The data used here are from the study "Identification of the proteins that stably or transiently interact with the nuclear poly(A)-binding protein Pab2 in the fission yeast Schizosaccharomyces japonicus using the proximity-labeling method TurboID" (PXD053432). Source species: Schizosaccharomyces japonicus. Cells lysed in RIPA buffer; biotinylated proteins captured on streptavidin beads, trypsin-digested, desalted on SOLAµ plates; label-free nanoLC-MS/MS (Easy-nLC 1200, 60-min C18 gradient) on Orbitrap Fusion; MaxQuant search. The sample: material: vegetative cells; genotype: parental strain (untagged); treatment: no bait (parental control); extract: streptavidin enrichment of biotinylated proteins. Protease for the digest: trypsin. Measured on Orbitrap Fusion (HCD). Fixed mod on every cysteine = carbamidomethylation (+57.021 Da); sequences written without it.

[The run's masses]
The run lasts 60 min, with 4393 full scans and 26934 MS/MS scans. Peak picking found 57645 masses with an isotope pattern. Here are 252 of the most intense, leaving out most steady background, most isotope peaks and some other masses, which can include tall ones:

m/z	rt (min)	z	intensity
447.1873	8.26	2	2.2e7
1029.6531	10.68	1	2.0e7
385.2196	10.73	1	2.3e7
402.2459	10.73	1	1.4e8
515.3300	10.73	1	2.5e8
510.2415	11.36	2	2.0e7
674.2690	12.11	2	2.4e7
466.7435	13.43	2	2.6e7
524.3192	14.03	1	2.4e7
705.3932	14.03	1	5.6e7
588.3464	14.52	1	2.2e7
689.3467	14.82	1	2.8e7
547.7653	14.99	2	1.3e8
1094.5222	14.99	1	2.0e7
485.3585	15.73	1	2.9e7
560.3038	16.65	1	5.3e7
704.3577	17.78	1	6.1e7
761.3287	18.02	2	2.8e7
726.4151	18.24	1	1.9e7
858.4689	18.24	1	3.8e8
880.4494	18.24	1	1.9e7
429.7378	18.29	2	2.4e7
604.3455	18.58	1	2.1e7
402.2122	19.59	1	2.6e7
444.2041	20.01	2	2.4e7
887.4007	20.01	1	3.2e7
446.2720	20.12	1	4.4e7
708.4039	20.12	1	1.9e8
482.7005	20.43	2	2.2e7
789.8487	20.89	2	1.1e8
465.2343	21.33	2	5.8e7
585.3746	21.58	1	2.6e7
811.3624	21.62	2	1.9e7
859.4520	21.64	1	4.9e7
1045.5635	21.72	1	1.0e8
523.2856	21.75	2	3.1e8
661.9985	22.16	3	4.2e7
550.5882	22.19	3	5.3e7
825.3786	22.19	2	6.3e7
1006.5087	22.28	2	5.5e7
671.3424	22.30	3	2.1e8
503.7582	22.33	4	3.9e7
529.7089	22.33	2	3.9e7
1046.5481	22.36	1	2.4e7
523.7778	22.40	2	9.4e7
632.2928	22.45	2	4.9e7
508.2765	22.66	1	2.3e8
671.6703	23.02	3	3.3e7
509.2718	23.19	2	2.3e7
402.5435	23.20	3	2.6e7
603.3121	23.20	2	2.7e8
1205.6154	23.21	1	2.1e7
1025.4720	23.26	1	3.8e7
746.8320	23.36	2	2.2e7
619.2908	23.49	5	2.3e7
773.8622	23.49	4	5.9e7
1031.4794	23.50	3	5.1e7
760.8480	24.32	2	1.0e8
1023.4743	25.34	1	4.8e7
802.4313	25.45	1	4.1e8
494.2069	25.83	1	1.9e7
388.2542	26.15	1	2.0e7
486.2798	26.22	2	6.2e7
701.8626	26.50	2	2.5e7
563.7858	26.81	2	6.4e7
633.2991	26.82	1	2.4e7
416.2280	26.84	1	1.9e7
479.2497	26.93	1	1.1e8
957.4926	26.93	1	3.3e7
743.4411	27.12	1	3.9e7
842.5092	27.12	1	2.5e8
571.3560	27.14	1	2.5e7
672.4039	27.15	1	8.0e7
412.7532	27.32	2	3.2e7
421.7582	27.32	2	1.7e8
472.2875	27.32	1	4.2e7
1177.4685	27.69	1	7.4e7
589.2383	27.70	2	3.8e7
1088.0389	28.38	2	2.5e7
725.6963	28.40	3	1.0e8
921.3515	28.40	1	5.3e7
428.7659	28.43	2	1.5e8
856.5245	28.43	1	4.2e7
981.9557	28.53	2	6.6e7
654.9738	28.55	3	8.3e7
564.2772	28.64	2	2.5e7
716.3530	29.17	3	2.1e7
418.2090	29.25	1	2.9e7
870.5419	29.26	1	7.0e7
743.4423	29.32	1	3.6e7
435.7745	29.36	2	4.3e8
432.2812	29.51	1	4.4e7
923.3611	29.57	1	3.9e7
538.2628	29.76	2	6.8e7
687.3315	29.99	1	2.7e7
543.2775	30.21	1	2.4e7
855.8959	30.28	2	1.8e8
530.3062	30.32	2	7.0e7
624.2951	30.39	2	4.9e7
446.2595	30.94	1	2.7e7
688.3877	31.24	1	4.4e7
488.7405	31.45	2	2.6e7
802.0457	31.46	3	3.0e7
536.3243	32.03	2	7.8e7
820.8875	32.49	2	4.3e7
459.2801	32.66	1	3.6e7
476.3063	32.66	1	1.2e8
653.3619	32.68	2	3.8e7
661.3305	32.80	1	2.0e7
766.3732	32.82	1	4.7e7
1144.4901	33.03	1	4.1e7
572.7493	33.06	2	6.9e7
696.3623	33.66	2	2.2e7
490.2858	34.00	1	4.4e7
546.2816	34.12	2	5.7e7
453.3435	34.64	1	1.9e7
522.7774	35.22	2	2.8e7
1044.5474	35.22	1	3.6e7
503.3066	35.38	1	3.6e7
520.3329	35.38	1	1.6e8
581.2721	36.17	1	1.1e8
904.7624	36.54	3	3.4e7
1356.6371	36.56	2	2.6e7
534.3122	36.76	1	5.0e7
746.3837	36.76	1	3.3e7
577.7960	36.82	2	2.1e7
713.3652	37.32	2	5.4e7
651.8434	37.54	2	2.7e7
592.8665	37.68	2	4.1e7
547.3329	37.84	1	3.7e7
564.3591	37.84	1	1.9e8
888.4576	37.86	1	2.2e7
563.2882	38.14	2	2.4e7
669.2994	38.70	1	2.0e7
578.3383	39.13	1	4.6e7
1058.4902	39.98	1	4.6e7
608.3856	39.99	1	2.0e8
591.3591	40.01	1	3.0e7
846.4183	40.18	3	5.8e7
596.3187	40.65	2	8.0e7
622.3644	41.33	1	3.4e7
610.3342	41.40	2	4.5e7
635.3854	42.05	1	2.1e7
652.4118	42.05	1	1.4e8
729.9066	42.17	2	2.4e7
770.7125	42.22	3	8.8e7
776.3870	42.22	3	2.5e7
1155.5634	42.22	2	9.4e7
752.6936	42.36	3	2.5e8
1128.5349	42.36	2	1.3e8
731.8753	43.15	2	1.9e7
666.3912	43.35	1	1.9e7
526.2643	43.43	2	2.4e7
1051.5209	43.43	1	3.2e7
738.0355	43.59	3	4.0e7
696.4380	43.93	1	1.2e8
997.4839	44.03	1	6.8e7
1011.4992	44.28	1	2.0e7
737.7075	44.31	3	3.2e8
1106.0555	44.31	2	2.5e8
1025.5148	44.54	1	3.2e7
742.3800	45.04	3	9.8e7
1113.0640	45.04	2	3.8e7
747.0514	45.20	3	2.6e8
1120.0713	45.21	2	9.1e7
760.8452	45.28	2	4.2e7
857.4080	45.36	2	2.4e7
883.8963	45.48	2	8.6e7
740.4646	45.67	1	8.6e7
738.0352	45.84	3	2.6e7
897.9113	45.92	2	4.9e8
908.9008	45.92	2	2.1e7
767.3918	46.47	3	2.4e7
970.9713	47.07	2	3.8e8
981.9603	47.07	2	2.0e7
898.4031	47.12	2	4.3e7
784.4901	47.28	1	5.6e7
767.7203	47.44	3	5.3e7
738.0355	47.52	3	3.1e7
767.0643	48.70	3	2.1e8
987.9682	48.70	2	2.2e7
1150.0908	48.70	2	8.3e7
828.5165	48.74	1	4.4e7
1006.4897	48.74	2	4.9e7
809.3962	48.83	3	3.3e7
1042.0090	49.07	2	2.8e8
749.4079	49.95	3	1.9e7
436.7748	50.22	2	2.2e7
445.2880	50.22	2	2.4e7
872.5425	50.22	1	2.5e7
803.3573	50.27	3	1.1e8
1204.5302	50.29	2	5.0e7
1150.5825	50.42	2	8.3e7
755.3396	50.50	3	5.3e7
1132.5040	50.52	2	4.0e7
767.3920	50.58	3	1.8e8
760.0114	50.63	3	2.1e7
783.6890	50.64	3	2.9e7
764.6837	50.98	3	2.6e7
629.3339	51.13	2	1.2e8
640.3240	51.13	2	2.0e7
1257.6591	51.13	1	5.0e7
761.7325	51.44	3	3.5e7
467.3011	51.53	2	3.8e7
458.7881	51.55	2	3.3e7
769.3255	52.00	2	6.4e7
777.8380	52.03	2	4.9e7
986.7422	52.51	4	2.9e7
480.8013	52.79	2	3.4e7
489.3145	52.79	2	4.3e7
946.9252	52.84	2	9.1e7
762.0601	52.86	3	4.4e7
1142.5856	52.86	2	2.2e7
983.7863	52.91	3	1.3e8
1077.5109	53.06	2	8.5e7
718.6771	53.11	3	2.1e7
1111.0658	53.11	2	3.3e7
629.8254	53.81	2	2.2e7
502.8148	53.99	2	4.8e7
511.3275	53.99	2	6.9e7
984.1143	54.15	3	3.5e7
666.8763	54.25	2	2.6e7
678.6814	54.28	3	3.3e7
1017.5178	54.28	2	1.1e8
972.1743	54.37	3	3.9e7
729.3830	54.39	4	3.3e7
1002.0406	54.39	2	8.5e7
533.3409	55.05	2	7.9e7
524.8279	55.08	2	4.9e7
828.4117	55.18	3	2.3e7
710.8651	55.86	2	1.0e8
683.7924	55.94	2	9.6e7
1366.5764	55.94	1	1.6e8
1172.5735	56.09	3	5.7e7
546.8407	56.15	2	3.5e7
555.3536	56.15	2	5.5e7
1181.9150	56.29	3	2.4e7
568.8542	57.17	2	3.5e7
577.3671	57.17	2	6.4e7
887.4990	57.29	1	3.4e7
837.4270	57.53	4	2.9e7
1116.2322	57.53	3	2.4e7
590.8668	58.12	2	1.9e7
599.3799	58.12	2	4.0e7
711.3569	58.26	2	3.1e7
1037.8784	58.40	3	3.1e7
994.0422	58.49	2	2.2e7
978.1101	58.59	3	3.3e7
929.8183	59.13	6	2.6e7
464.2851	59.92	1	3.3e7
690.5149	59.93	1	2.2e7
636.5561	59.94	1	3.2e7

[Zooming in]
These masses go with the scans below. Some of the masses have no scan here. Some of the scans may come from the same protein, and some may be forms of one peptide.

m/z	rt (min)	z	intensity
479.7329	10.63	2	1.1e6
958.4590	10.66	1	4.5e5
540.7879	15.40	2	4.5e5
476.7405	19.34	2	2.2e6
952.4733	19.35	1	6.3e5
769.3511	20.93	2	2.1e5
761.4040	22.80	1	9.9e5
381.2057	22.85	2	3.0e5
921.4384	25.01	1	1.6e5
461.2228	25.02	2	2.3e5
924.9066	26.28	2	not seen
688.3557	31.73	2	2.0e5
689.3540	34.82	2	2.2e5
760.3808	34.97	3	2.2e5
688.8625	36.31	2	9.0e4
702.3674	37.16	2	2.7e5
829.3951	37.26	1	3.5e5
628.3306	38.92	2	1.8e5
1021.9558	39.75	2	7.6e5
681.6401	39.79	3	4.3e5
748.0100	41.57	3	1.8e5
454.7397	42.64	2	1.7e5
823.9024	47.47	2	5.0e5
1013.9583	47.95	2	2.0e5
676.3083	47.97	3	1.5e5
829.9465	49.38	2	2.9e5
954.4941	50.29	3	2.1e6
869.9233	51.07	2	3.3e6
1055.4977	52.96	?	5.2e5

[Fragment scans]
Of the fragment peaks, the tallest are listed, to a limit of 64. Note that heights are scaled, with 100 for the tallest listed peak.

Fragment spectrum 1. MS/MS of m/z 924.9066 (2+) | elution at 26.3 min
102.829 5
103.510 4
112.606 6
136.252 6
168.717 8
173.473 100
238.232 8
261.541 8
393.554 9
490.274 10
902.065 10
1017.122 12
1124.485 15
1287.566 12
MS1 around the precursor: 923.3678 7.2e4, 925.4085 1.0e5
Candidates: {"SQFAQYGSDNSSSPVM(+15.99)K": "60%"}
From: DUF1682 family protein (SJAG_03930, B6K5F5), if the peptide is right
Assignments: 490.274: y4; 1124.485: y11; 1287.566: y12

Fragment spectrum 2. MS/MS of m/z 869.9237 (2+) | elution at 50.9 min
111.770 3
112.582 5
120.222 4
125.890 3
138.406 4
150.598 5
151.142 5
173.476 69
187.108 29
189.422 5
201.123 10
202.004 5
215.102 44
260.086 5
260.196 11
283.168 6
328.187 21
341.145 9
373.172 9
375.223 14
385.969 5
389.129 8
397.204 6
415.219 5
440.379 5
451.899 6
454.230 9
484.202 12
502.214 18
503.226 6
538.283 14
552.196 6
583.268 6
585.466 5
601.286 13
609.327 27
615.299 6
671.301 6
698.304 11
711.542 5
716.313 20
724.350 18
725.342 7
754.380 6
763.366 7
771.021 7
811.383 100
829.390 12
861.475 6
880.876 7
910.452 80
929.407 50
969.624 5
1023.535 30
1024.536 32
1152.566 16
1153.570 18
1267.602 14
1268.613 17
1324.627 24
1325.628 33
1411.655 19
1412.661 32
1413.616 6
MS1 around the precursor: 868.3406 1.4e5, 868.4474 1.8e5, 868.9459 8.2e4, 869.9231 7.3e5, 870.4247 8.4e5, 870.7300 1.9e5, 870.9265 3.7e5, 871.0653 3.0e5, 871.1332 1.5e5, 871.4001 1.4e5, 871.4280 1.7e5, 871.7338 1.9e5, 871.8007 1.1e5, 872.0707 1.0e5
Candidates: {"DVISGDELVSDAYDLK": "99%"}
From: Translationally-controlled tumor protein homolog (tma19, B6K163)
Assignments: 187.108: a2; 201.123: internal IS; 215.102: b2; 260.086: internal SGD; 260.196: y2; 328.187: b3; 373.172: internal ISGD; 375.223: y3; 389.129: internal SGDE; 397.204: b4-H2O; 415.219: b4; 454.230: b5-H2O; 538.283: y4; 609.327: y5; 698.304: b7-H2O; 716.313: b7; 724.350: y6; 811.383: y7; 829.390: b8; 910.452: y8; 1023.535: y9; 1024.536: y9 M+1; 1152.566: y10; 1153.570: y10 M+1; 1267.602: y11; 1268.613: y11 M+1; 1324.627: y12; 1325.628: y12 M+1; 1411.655: y13; 1412.661: y13 M+1

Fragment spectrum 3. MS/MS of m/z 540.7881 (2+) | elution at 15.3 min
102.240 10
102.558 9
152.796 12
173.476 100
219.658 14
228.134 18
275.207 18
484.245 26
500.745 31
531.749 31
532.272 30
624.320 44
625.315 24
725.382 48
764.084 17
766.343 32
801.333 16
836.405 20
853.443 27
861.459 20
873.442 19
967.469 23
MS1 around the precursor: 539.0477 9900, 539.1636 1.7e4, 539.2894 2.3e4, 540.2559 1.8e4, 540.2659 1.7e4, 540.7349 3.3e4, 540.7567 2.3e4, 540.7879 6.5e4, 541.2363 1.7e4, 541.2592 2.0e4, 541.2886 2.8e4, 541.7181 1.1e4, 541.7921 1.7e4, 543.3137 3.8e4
Candidates: {"LNQTSFDKK": "99%"}
From: Translationally-controlled tumor protein homolog (tma19, B6K163)
Assignments: 228.134: b2; 275.207: y2; 484.245: y8²⁺; 532.272: precursor-NH3²⁺; 725.382: y6; 853.443: y7

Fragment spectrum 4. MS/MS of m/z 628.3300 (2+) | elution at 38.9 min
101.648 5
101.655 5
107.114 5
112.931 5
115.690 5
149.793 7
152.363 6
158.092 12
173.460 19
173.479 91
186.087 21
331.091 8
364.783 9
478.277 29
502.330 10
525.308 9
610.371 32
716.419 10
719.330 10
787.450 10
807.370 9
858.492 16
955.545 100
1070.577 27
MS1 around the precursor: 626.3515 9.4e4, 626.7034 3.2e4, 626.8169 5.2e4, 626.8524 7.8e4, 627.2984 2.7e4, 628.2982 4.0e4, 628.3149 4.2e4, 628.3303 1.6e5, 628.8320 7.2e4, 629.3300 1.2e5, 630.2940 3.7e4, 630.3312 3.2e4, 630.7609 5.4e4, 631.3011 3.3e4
Candidates: {"NADPAAVDLLEK": "99%"}
From: Mitogen-activated protein kinase (sty1, B6K0N4)
Assignments: 158.092: a2; 186.087: b2; 478.277: y9²⁺; 716.419: y6; 787.450: y7; 858.492: y8; 955.545: y9; 1070.577: y10

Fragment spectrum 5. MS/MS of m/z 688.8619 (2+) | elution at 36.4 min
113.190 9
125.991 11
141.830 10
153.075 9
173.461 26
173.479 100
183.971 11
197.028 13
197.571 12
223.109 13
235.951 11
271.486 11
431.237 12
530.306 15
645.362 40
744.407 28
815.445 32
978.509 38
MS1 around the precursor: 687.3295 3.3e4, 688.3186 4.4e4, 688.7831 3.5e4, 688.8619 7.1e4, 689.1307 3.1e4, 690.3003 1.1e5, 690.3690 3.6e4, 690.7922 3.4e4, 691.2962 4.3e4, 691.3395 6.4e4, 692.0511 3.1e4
Candidates: {"AVVEYADVVQAGR": "90%"}
From: Nicotinamide riboside kinase (nrk1, B6K7I1)
Assignments: 431.237: y4; 530.306: y5; 744.407: y7; 815.445: y8; 978.509: y9

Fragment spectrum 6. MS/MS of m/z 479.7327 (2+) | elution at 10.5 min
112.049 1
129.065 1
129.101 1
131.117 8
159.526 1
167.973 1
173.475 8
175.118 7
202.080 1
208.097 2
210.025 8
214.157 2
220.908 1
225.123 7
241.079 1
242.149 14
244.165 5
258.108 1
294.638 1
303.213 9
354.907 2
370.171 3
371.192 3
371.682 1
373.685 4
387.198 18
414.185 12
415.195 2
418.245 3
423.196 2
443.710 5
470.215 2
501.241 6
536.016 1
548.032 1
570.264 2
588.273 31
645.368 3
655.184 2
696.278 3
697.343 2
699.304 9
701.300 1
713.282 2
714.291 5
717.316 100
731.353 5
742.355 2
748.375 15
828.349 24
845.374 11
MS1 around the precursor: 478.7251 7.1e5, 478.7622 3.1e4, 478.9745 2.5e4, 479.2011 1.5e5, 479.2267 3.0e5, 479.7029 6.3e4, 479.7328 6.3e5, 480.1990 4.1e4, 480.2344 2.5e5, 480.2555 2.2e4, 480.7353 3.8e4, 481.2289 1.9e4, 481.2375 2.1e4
Candidates: {"LQESNPDR": "99%"}
From: Translationally-controlled tumor protein homolog (tma19, B6K163)
Assignments: 175.118: y1; 202.080: internal SN; 214.157: a2; 225.123: b2-NH3; 242.149: b2; 258.108: internal QE; 294.638: y5²⁺; 370.171: y3-NH3; 371.192: b3; 387.198: y3; 414.185: y7-H2O²⁺; 501.241: y4; 570.264: y5-H2O; 588.273: y5; 699.304: y6-H2O; 717.316: y6; 828.349: y7-NH3; 845.374: y7

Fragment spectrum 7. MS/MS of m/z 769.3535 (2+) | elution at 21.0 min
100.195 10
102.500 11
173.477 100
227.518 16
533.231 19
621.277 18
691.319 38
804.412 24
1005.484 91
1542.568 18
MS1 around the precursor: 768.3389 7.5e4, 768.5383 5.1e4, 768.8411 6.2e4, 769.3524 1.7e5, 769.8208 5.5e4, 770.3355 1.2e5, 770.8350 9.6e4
Candidates: {"SSGSDVSNLSAEEQK": "60%"}
From: DUF1682 family protein (SJAG_03930, B6K5F5), if the peptide is right
Assignments: 533.231: b6; 691.319: y6; 804.412: y7; 1005.484: y9

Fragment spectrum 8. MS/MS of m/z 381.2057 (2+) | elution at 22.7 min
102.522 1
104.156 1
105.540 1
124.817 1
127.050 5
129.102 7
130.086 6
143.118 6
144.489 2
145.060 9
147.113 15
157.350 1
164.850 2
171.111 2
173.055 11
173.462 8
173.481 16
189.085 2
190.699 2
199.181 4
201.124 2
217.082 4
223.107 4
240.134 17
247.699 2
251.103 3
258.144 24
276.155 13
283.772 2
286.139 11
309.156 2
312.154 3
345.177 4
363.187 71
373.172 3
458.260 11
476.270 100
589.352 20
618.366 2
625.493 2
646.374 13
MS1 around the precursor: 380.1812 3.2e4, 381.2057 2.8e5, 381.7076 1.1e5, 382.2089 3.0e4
Candidates: {"DGLLSEK": "99%"}
From: Translationally-controlled tumor protein homolog (tma19, B6K163)
Assignments: 129.102: y1-H2O; 130.086: y1-NH3; 143.118: internal GL-CO; 145.060: a2; 147.113: y1; 171.111: internal GL; 173.055: b2; 189.085: internal SE-CO; 201.124: internal LS; 217.082: internal SE; 258.144: a3; 276.155: y2; 286.139: b3; 345.177: y3-H2O; 363.187: y3; 458.260: y4-H2O; 476.270: y4; 589.352: y5; 646.374: y6

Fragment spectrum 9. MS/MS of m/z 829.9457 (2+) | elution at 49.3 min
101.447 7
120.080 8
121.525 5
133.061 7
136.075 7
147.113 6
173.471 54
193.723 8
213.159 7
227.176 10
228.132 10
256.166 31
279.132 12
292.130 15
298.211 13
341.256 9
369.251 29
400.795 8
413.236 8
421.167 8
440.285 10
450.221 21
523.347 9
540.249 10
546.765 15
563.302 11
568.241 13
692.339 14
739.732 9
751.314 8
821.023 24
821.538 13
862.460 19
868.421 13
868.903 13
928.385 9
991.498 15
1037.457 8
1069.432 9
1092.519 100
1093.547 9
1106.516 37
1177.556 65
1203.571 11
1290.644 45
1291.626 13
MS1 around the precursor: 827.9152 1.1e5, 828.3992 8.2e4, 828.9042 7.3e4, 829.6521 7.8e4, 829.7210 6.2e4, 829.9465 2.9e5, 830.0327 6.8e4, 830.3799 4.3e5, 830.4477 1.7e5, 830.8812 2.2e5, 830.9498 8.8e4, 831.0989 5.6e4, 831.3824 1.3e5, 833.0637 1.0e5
Candidates: {"AALILADEGIEITSDK": "99%"}
From: 60S acidic ribosomal protein Rpp1-1 (rpp1b, B6K5P4)
Assignments: 147.113: y1; 256.166: b3; 298.211: internal ALI; 341.256: a4; 369.251: b4; 450.221: y4; 563.302: y5; 692.339: y6; 862.460: y8; 991.498: y9; 1106.516: y10; 1177.556: y11; 1290.644: y12

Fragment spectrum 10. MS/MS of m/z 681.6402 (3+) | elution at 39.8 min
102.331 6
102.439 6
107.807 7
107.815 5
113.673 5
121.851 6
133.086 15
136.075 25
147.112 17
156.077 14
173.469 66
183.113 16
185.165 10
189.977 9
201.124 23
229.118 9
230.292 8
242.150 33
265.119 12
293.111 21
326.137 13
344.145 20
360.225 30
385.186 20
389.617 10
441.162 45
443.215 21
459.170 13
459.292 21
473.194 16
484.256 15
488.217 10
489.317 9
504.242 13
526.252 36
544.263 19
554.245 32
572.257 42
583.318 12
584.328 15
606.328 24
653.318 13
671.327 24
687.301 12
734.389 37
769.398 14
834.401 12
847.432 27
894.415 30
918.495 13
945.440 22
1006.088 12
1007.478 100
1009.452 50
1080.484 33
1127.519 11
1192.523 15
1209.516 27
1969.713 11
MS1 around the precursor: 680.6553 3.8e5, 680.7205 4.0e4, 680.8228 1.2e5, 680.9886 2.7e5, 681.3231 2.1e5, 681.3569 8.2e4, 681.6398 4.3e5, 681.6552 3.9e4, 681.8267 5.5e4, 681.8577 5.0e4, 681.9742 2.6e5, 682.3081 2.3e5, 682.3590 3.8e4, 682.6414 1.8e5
Candidates: {"EVDDIVYEADCQM(+15.99)VNVK": "99%"}
From: Translationally-controlled tumor protein homolog (tma19, B6K163)
Assignments: 136.075: Imm-Y; 147.112: y1; 201.124: a2; 229.118: b2; 265.119: internal YE-CO; 293.111: internal YE; 326.137: b3-H2O; 344.145: b3; 360.225: y3; 441.162: b4-H2O; 443.215: internal VDDI; 459.170: b4; 459.292: y4; 544.263: a5; 554.245: b5-H2O; 572.257: b5; 606.328: y5; 653.318: b6-H2O; 671.327: b6; 734.389: y6; 834.401: b7; 894.415: y7; 945.440: y8-CH4SO; 1009.452: y8; 1080.484: y9; 1209.516: y10

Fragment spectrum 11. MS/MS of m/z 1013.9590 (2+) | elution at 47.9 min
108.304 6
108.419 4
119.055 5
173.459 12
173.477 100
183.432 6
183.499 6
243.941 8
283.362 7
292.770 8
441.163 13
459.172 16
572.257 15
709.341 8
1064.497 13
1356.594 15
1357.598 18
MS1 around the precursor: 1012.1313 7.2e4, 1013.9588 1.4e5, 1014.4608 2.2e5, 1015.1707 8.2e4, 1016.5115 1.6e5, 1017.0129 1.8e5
Against scan 10, the neutral mass is about 16.00 Da lighter. The peaks in common include that scan's b4 and b5. Moved by the same mass: scan 10's y9 to 1064.497.
Candidates: {"EVDDIVYEADCQMVNVK": "90%"}
From: Translationally-controlled tumor protein homolog (tma19, B6K163)
Assignments: 441.163: b4-H2O; 459.172: b4; 572.257: b5; 1064.497: y9; 1356.594: y11; 1357.598: y11 M+1

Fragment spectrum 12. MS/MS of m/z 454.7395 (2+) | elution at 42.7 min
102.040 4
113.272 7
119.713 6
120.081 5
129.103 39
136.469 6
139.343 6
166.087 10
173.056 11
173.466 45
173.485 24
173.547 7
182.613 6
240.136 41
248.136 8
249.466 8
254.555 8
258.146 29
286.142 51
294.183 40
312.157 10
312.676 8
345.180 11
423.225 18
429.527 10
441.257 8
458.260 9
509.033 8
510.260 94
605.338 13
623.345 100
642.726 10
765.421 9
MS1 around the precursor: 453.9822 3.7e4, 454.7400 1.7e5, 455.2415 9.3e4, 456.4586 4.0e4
Relative to scan 8, the neutral mass is about 147.07 Da heavier. Shared peaks include scan 8's b2 and b3. Shifted by that mass: scan 8's y1 to 294.183 (y2 here), y2 to 423.225 (y3 here), y3 to 510.260 (y4 here), y4 to 623.345 (y5 here).
Candidates: {"DGLLSEKF": "99%"}
From: Translationally-controlled tumor protein homolog (tma19, B6K163)
Assignments: 120.081: Imm-F; 166.087: y1; 173.056: b2; 258.146: a3; 286.142: b3; 294.183: y2; 345.180: internal SEK; 423.225: y3; 458.260: internal LSEK; 510.260: y4; 605.338: y5-H2O; 623.345: y5

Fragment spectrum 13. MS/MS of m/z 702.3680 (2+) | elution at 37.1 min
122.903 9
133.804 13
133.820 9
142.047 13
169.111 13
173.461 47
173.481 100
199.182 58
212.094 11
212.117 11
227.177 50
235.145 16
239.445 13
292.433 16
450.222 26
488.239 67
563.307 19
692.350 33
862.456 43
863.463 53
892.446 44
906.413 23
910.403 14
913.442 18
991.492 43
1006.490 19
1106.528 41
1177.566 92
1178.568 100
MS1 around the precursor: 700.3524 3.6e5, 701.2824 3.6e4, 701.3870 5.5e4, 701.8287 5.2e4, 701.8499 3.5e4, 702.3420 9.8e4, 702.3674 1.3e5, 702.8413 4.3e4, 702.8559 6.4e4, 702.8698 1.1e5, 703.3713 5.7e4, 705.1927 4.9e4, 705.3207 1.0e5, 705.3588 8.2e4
Against scan 9, the neutral mass is about 255.16 Da lighter. Shared peaks include scan 9's y4, y5, y6, y8, y9, y10 and y11.
Candidates: {"ILADEGIEITSDK": "99%"}
From: 60S acidic ribosomal protein Rpp1-1 (rpp1b, B6K5P4)
Assignments: 199.182: a2; 227.177: b2; 450.222: y4; 563.307: y5; 692.350: y6; 862.456: y8; 991.492: y9; 1106.528: y10; 1177.566: y11; 1178.568: y11 M+1

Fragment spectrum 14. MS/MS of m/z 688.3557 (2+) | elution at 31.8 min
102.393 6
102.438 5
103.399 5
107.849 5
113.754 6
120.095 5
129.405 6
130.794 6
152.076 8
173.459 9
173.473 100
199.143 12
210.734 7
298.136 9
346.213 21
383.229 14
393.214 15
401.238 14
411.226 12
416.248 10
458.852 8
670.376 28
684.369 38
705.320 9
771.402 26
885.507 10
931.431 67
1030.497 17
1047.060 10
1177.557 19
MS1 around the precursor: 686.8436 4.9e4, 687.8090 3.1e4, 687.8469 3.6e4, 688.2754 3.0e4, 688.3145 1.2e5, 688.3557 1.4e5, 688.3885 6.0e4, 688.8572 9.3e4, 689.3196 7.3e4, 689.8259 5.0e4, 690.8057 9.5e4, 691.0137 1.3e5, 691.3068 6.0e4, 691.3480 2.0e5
Candidates: {"VVFVCSPGNPTAK": "99%"}
From: histidinol-phosphate transaminase (his3, B6K373)
Assignments: 199.143: b2; 346.213: b3; 416.248: y4; 684.369: y7; 771.402: y8; 931.431: y9; 1030.497: y10; 1177.557: y11

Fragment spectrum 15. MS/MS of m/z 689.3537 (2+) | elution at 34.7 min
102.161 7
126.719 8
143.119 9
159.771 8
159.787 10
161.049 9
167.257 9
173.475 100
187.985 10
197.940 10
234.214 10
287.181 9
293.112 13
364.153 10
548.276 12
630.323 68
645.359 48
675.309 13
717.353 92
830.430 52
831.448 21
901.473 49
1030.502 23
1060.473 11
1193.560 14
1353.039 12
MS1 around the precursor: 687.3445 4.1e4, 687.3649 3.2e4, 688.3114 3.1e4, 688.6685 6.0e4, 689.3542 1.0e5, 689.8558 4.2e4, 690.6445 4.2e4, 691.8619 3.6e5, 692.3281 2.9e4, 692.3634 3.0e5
Candidates: {"LAYEALSPESAAR": "99%"}
From: histidinol-phosphate transaminase (his3, B6K373)
Assignments: 293.112: internal YE; 548.276: b5; 630.323: y6; 717.353: y7; 830.430: y8; 901.473: y9; 1030.502: y10; 1193.560: y11

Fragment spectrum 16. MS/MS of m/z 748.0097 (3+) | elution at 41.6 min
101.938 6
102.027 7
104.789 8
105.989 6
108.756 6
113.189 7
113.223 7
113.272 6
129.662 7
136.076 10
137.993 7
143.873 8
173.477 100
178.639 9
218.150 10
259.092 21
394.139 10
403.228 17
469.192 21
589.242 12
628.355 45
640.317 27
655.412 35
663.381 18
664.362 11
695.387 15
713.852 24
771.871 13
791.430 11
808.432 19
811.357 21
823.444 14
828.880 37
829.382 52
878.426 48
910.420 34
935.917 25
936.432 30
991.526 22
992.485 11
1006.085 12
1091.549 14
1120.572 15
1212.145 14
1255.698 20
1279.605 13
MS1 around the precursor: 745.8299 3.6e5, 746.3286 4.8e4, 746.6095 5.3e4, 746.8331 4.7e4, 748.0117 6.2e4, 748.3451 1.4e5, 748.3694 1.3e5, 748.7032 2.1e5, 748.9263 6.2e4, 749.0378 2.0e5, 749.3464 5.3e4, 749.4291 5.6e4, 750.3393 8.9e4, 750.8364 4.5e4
Candidates: {"EEIDVDDFADDDAHPVVAAAK": "90%"}
From: DUF1682 family protein (SJAG_03930, B6K5F5)
Assignments: 218.150: y2; 259.092: b2; 469.192: b4-H2O; 640.317: y13²⁺; 655.412: y7; 713.852: y14²⁺; 828.880: y16²⁺; 829.382: y16²⁺ M+1; 935.917: y18²⁺

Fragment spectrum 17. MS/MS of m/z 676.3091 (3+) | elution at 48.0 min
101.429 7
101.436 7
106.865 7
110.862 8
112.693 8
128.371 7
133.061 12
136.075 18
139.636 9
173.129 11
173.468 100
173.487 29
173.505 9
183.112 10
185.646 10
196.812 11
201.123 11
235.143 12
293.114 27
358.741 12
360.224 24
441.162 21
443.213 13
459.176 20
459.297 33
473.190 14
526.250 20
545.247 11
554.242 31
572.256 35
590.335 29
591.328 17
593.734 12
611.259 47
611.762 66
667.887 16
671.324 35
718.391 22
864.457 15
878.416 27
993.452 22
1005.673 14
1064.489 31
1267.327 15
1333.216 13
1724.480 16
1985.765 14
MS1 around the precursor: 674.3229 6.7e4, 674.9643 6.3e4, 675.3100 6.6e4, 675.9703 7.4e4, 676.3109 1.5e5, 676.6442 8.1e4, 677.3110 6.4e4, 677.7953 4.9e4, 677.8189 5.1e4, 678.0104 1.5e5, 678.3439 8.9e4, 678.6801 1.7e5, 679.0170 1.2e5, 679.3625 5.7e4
The same neutral mass as scan 11, at another charge and at about the same time. Recurring here: scan 11's b4, b5 and y9.
Candidates: {"EVDDIVYEADCQMVNVK": "99%"}
From: Translationally-controlled tumor protein homolog (tma19, B6K163)
Assignments: 136.075: Imm-Y; 201.123: a2; 360.224: y3; 441.162: b4-H2O; 443.213: internal VDDI; 459.176: b4; 459.297: y4; 554.242: b5-H2O; 572.256: b5; 590.335: y5; 671.324: b6; 718.391: y6; 878.416: y7; 993.452: y8; 1064.489: y9

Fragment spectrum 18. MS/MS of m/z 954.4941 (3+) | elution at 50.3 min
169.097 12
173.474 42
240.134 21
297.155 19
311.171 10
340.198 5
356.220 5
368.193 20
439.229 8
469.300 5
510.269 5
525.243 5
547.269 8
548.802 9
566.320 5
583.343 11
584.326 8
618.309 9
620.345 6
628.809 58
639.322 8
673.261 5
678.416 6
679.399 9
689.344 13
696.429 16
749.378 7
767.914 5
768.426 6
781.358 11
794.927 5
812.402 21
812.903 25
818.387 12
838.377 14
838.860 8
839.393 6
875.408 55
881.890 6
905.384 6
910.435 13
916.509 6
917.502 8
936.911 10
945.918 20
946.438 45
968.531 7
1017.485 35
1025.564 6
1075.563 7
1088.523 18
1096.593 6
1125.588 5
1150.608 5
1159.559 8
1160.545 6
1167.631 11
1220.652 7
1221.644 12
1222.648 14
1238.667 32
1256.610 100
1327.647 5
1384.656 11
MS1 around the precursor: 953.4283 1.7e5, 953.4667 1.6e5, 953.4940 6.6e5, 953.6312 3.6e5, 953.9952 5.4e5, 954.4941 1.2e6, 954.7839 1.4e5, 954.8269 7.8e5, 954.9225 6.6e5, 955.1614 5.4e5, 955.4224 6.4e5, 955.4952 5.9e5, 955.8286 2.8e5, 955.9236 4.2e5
Candidates: {"ELLLNIGSGAGAAAPAAGAPAAAAGEAAAEEAK": "99%"}
From: 60S acidic ribosomal protein Rpp1-1 (rpp1b, B6K5P4)
Assignments: 169.097: internal AP; 240.134: internal AAP; 297.155: internal PAAG; 311.171: internal AAAP; 356.220: b3; 368.193: internal PAAGA; 439.229: internal PAAAAG; 469.300: b4; 547.269: y5; 566.320: b5-NH3; 583.343: b5; 618.309: y6; 628.809: y14²⁺; 678.416: b6-H2O; 679.399: b6-NH3; 689.344: y7; 696.429: b6; 812.402: y19²⁺; 812.903: y19²⁺ M+1; 818.387: y8; 839.393: y20-NH3²⁺; 875.408: y9; 910.435: y22-NH3²⁺; 946.438: y10; 968.531: b10; 1017.485: y11; 1025.564: b11; 1088.523: y12; 1096.593: b12; 1150.608: b13-NH3; 1159.559: y13; 1167.631: b13; 1220.652: b14-H2O; 1221.644: b14-NH3; 1222.648: b14-NH3 M+1; 1238.667: b14; 1256.610: y14; 1327.647: y15; 1384.656: y16

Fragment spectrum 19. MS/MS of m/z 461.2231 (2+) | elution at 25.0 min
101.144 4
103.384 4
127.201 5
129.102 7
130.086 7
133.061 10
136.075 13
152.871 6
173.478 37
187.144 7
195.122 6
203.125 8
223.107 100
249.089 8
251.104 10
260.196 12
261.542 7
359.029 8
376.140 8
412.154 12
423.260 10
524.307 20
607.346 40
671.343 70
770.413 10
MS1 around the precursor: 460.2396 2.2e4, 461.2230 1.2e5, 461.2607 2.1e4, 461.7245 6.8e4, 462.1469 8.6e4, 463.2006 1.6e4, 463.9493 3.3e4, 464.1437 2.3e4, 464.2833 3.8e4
Candidates: {"SYM(+15.99)TYIK": "99%"}
From: Translationally-controlled tumor protein homolog (tma19, B6K163)
Assignments: 129.102: y1-H2O; 130.086: y1-NH3; 136.075: Imm-Y; 223.107: a2; 249.089: internal M(+15.99)T; 251.104: b2; 260.196: y2; 412.154: internal YM(+15.99)T; 423.260: y3; 524.307: y4; 607.346: y5-CH4SO; 671.343: y5; 770.413: y6-CH4SO

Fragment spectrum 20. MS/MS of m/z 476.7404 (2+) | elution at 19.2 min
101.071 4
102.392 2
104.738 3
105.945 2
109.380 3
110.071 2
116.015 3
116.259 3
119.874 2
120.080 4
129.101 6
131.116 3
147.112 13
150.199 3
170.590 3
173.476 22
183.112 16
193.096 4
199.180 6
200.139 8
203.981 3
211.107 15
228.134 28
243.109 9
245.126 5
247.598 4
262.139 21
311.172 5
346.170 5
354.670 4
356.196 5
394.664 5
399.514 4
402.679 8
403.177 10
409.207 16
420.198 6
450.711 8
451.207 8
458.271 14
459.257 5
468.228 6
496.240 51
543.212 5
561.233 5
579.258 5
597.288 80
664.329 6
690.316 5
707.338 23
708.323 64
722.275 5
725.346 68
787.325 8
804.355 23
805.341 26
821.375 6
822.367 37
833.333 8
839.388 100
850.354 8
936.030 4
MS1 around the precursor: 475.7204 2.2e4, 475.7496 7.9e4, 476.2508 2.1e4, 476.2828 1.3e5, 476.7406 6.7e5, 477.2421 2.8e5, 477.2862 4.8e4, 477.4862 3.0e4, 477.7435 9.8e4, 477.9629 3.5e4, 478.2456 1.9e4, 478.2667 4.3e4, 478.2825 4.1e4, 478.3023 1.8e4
Compared with scan 3, this peptide measures about 128.10 Da lighter. Shared peaks include scan 3's b2. Moved by the same mass, divided by the ion's charge: that scan's y2 to 147.112 (y1 here), y6 to 597.288 (y5 here), y7 to 725.346 (y6 here), y8²⁺ to 420.198 (y7²⁺ here).
Candidates: {"LNQTSFDK": "99%"}
From: Translationally-controlled tumor protein homolog (tma19, B6K163)
Assignments: 101.071: Imm-Q; 120.080: Imm-F; 129.101: y1-H2O; 147.112: y1; 200.139: a2; 211.107: b2-NH3; 228.134: b2; 243.109: internal NQ; 262.139: y2; 356.196: b3; 409.207: y3; 420.198: y7²⁺; 468.228: precursor-NH3²⁺; 496.240: y4; 597.288: y5; 707.338: y6-H2O; 708.323: y6-NH3; 725.346: y6; 821.375: y7-H2O; 822.367: y7-NH3; 839.388: y7

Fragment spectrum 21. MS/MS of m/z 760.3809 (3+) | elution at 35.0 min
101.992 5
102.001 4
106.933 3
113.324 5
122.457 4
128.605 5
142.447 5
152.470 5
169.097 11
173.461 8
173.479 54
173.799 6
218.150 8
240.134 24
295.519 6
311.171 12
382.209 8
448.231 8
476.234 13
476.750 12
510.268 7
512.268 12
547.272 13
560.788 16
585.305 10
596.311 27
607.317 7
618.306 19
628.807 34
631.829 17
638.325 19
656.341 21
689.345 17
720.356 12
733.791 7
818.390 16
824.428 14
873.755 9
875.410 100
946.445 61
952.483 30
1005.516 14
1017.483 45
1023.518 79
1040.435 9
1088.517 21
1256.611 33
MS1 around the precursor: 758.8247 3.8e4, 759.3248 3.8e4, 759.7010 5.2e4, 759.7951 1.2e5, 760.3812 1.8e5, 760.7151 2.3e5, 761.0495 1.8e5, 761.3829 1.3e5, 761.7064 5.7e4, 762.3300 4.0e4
Compared with scan 18, the neutral mass is about 582.34 Da lighter. Recurring here: scan 18's y7, y8, y9, y10, y11, y12, y14 and y14²⁺. Shifted by that mass: that scan's b13 to 585.305 (b8 here), b14 to 656.341 (b9 here).
Candidates: {"IGSGAGAAAPAAGAPAAAAGEAAAEEAK": "99%"}
From: 60S acidic ribosomal protein Rpp1-1 (rpp1b, B6K5P4)
Assignments: 169.097: internal AP; 218.150: y2; 240.134: b3-H2O; 311.171: internal AAAP; 382.209: internal PAAAA; 476.234: y4; 547.272: y5; 585.305: b8; 618.306: y6; 628.807: y14²⁺; 638.325: b9-H2O; 656.341: b9; 689.345: y7; 818.390: y8; 824.428: b11; 875.410: y9; 946.445: y10; 952.483: b13; 1005.516: b14-H2O; 1017.483: y11; 1023.518: b14; 1088.517: y12; 1256.611: y14

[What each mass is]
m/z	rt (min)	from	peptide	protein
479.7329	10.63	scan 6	LQESNPDR	tma19
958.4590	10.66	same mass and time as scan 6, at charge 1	LQESNPDR	tma19
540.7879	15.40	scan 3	LNQTSFDKK	tma19
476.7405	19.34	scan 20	LNQTSFDK	tma19
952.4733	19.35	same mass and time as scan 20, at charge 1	LNQTSFDK	tma19
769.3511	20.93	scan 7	SSGSDVSNLSAEEQK (uncertain)	DUF1682 family protein (B6K5F5), if the peptide is right
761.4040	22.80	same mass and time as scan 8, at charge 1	DGLLSEK	tma19
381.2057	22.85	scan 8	DGLLSEK	tma19
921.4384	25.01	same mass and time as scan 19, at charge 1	SYM(+15.99)TYIK	tma19
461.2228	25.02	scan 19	SYM(+15.99)TYIK	tma19
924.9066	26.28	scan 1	SQFAQYGSDNSSSPVM(+15.99)K (uncertain)	DUF1682 family protein (B6K5F5), if the peptide is right
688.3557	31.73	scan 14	VVFVCSPGNPTAK	his3
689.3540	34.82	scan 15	LAYEALSPESAAR	his3
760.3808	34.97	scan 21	IGSGAGAAAPAAGAPAAAAGEAAAEEAK	rpp1b
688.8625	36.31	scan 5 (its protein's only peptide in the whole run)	AVVEYADVVQAGR	nrk1 (rests on one peptide)
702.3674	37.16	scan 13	ILADEGIEITSDK	rpp1b
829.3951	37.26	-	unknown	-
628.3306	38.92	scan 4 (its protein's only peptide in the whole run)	NADPAAVDLLEK	sty1 (rests on one peptide)
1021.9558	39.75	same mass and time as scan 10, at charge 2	EVDDIVYEADCQM(+15.99)VNVK	tma19
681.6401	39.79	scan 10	EVDDIVYEADCQM(+15.99)VNVK	tma19
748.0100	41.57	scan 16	EEIDVDDFADDDAHPVVAAAK	DUF1682 family protein (B6K5F5)
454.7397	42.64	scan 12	DGLLSEKF	tma19
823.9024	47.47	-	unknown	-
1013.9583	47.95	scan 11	EVDDIVYEADCQMVNVK	tma19
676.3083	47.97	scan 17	EVDDIVYEADCQMVNVK	tma19
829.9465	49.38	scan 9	AALILADEGIEITSDK	rpp1b
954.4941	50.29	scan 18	ELLLNIGSGAGAAAPAAGAPAAAAGEAAAEEAK	rpp1b
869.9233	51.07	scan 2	DVISGDELVSDAYDLK	tma19
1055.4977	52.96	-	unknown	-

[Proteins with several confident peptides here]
- Scans 2, 3, 6, 8, 10, 11, 12, 17, 19 and 20: 8 peptides of Translationally-controlled tumor protein homolog (tma19, B6K163). These scans cover residues 6-38, 74-89, 99-106 and 161-168 of its 168 residues.
- Scans 9, 13, 18 and 21: 4 peptides of 60S acidic ribosomal protein Rpp1-1 (rpp1b, B6K5P4). These scans cover residues 11-26 and 57-89 of its 108 residues.
- Scans 14 and 15: 2 peptides of histidinol-phosphate transaminase (his3, B6K373). These scans cover residues 179-191 and 283-295 of its 412 residues.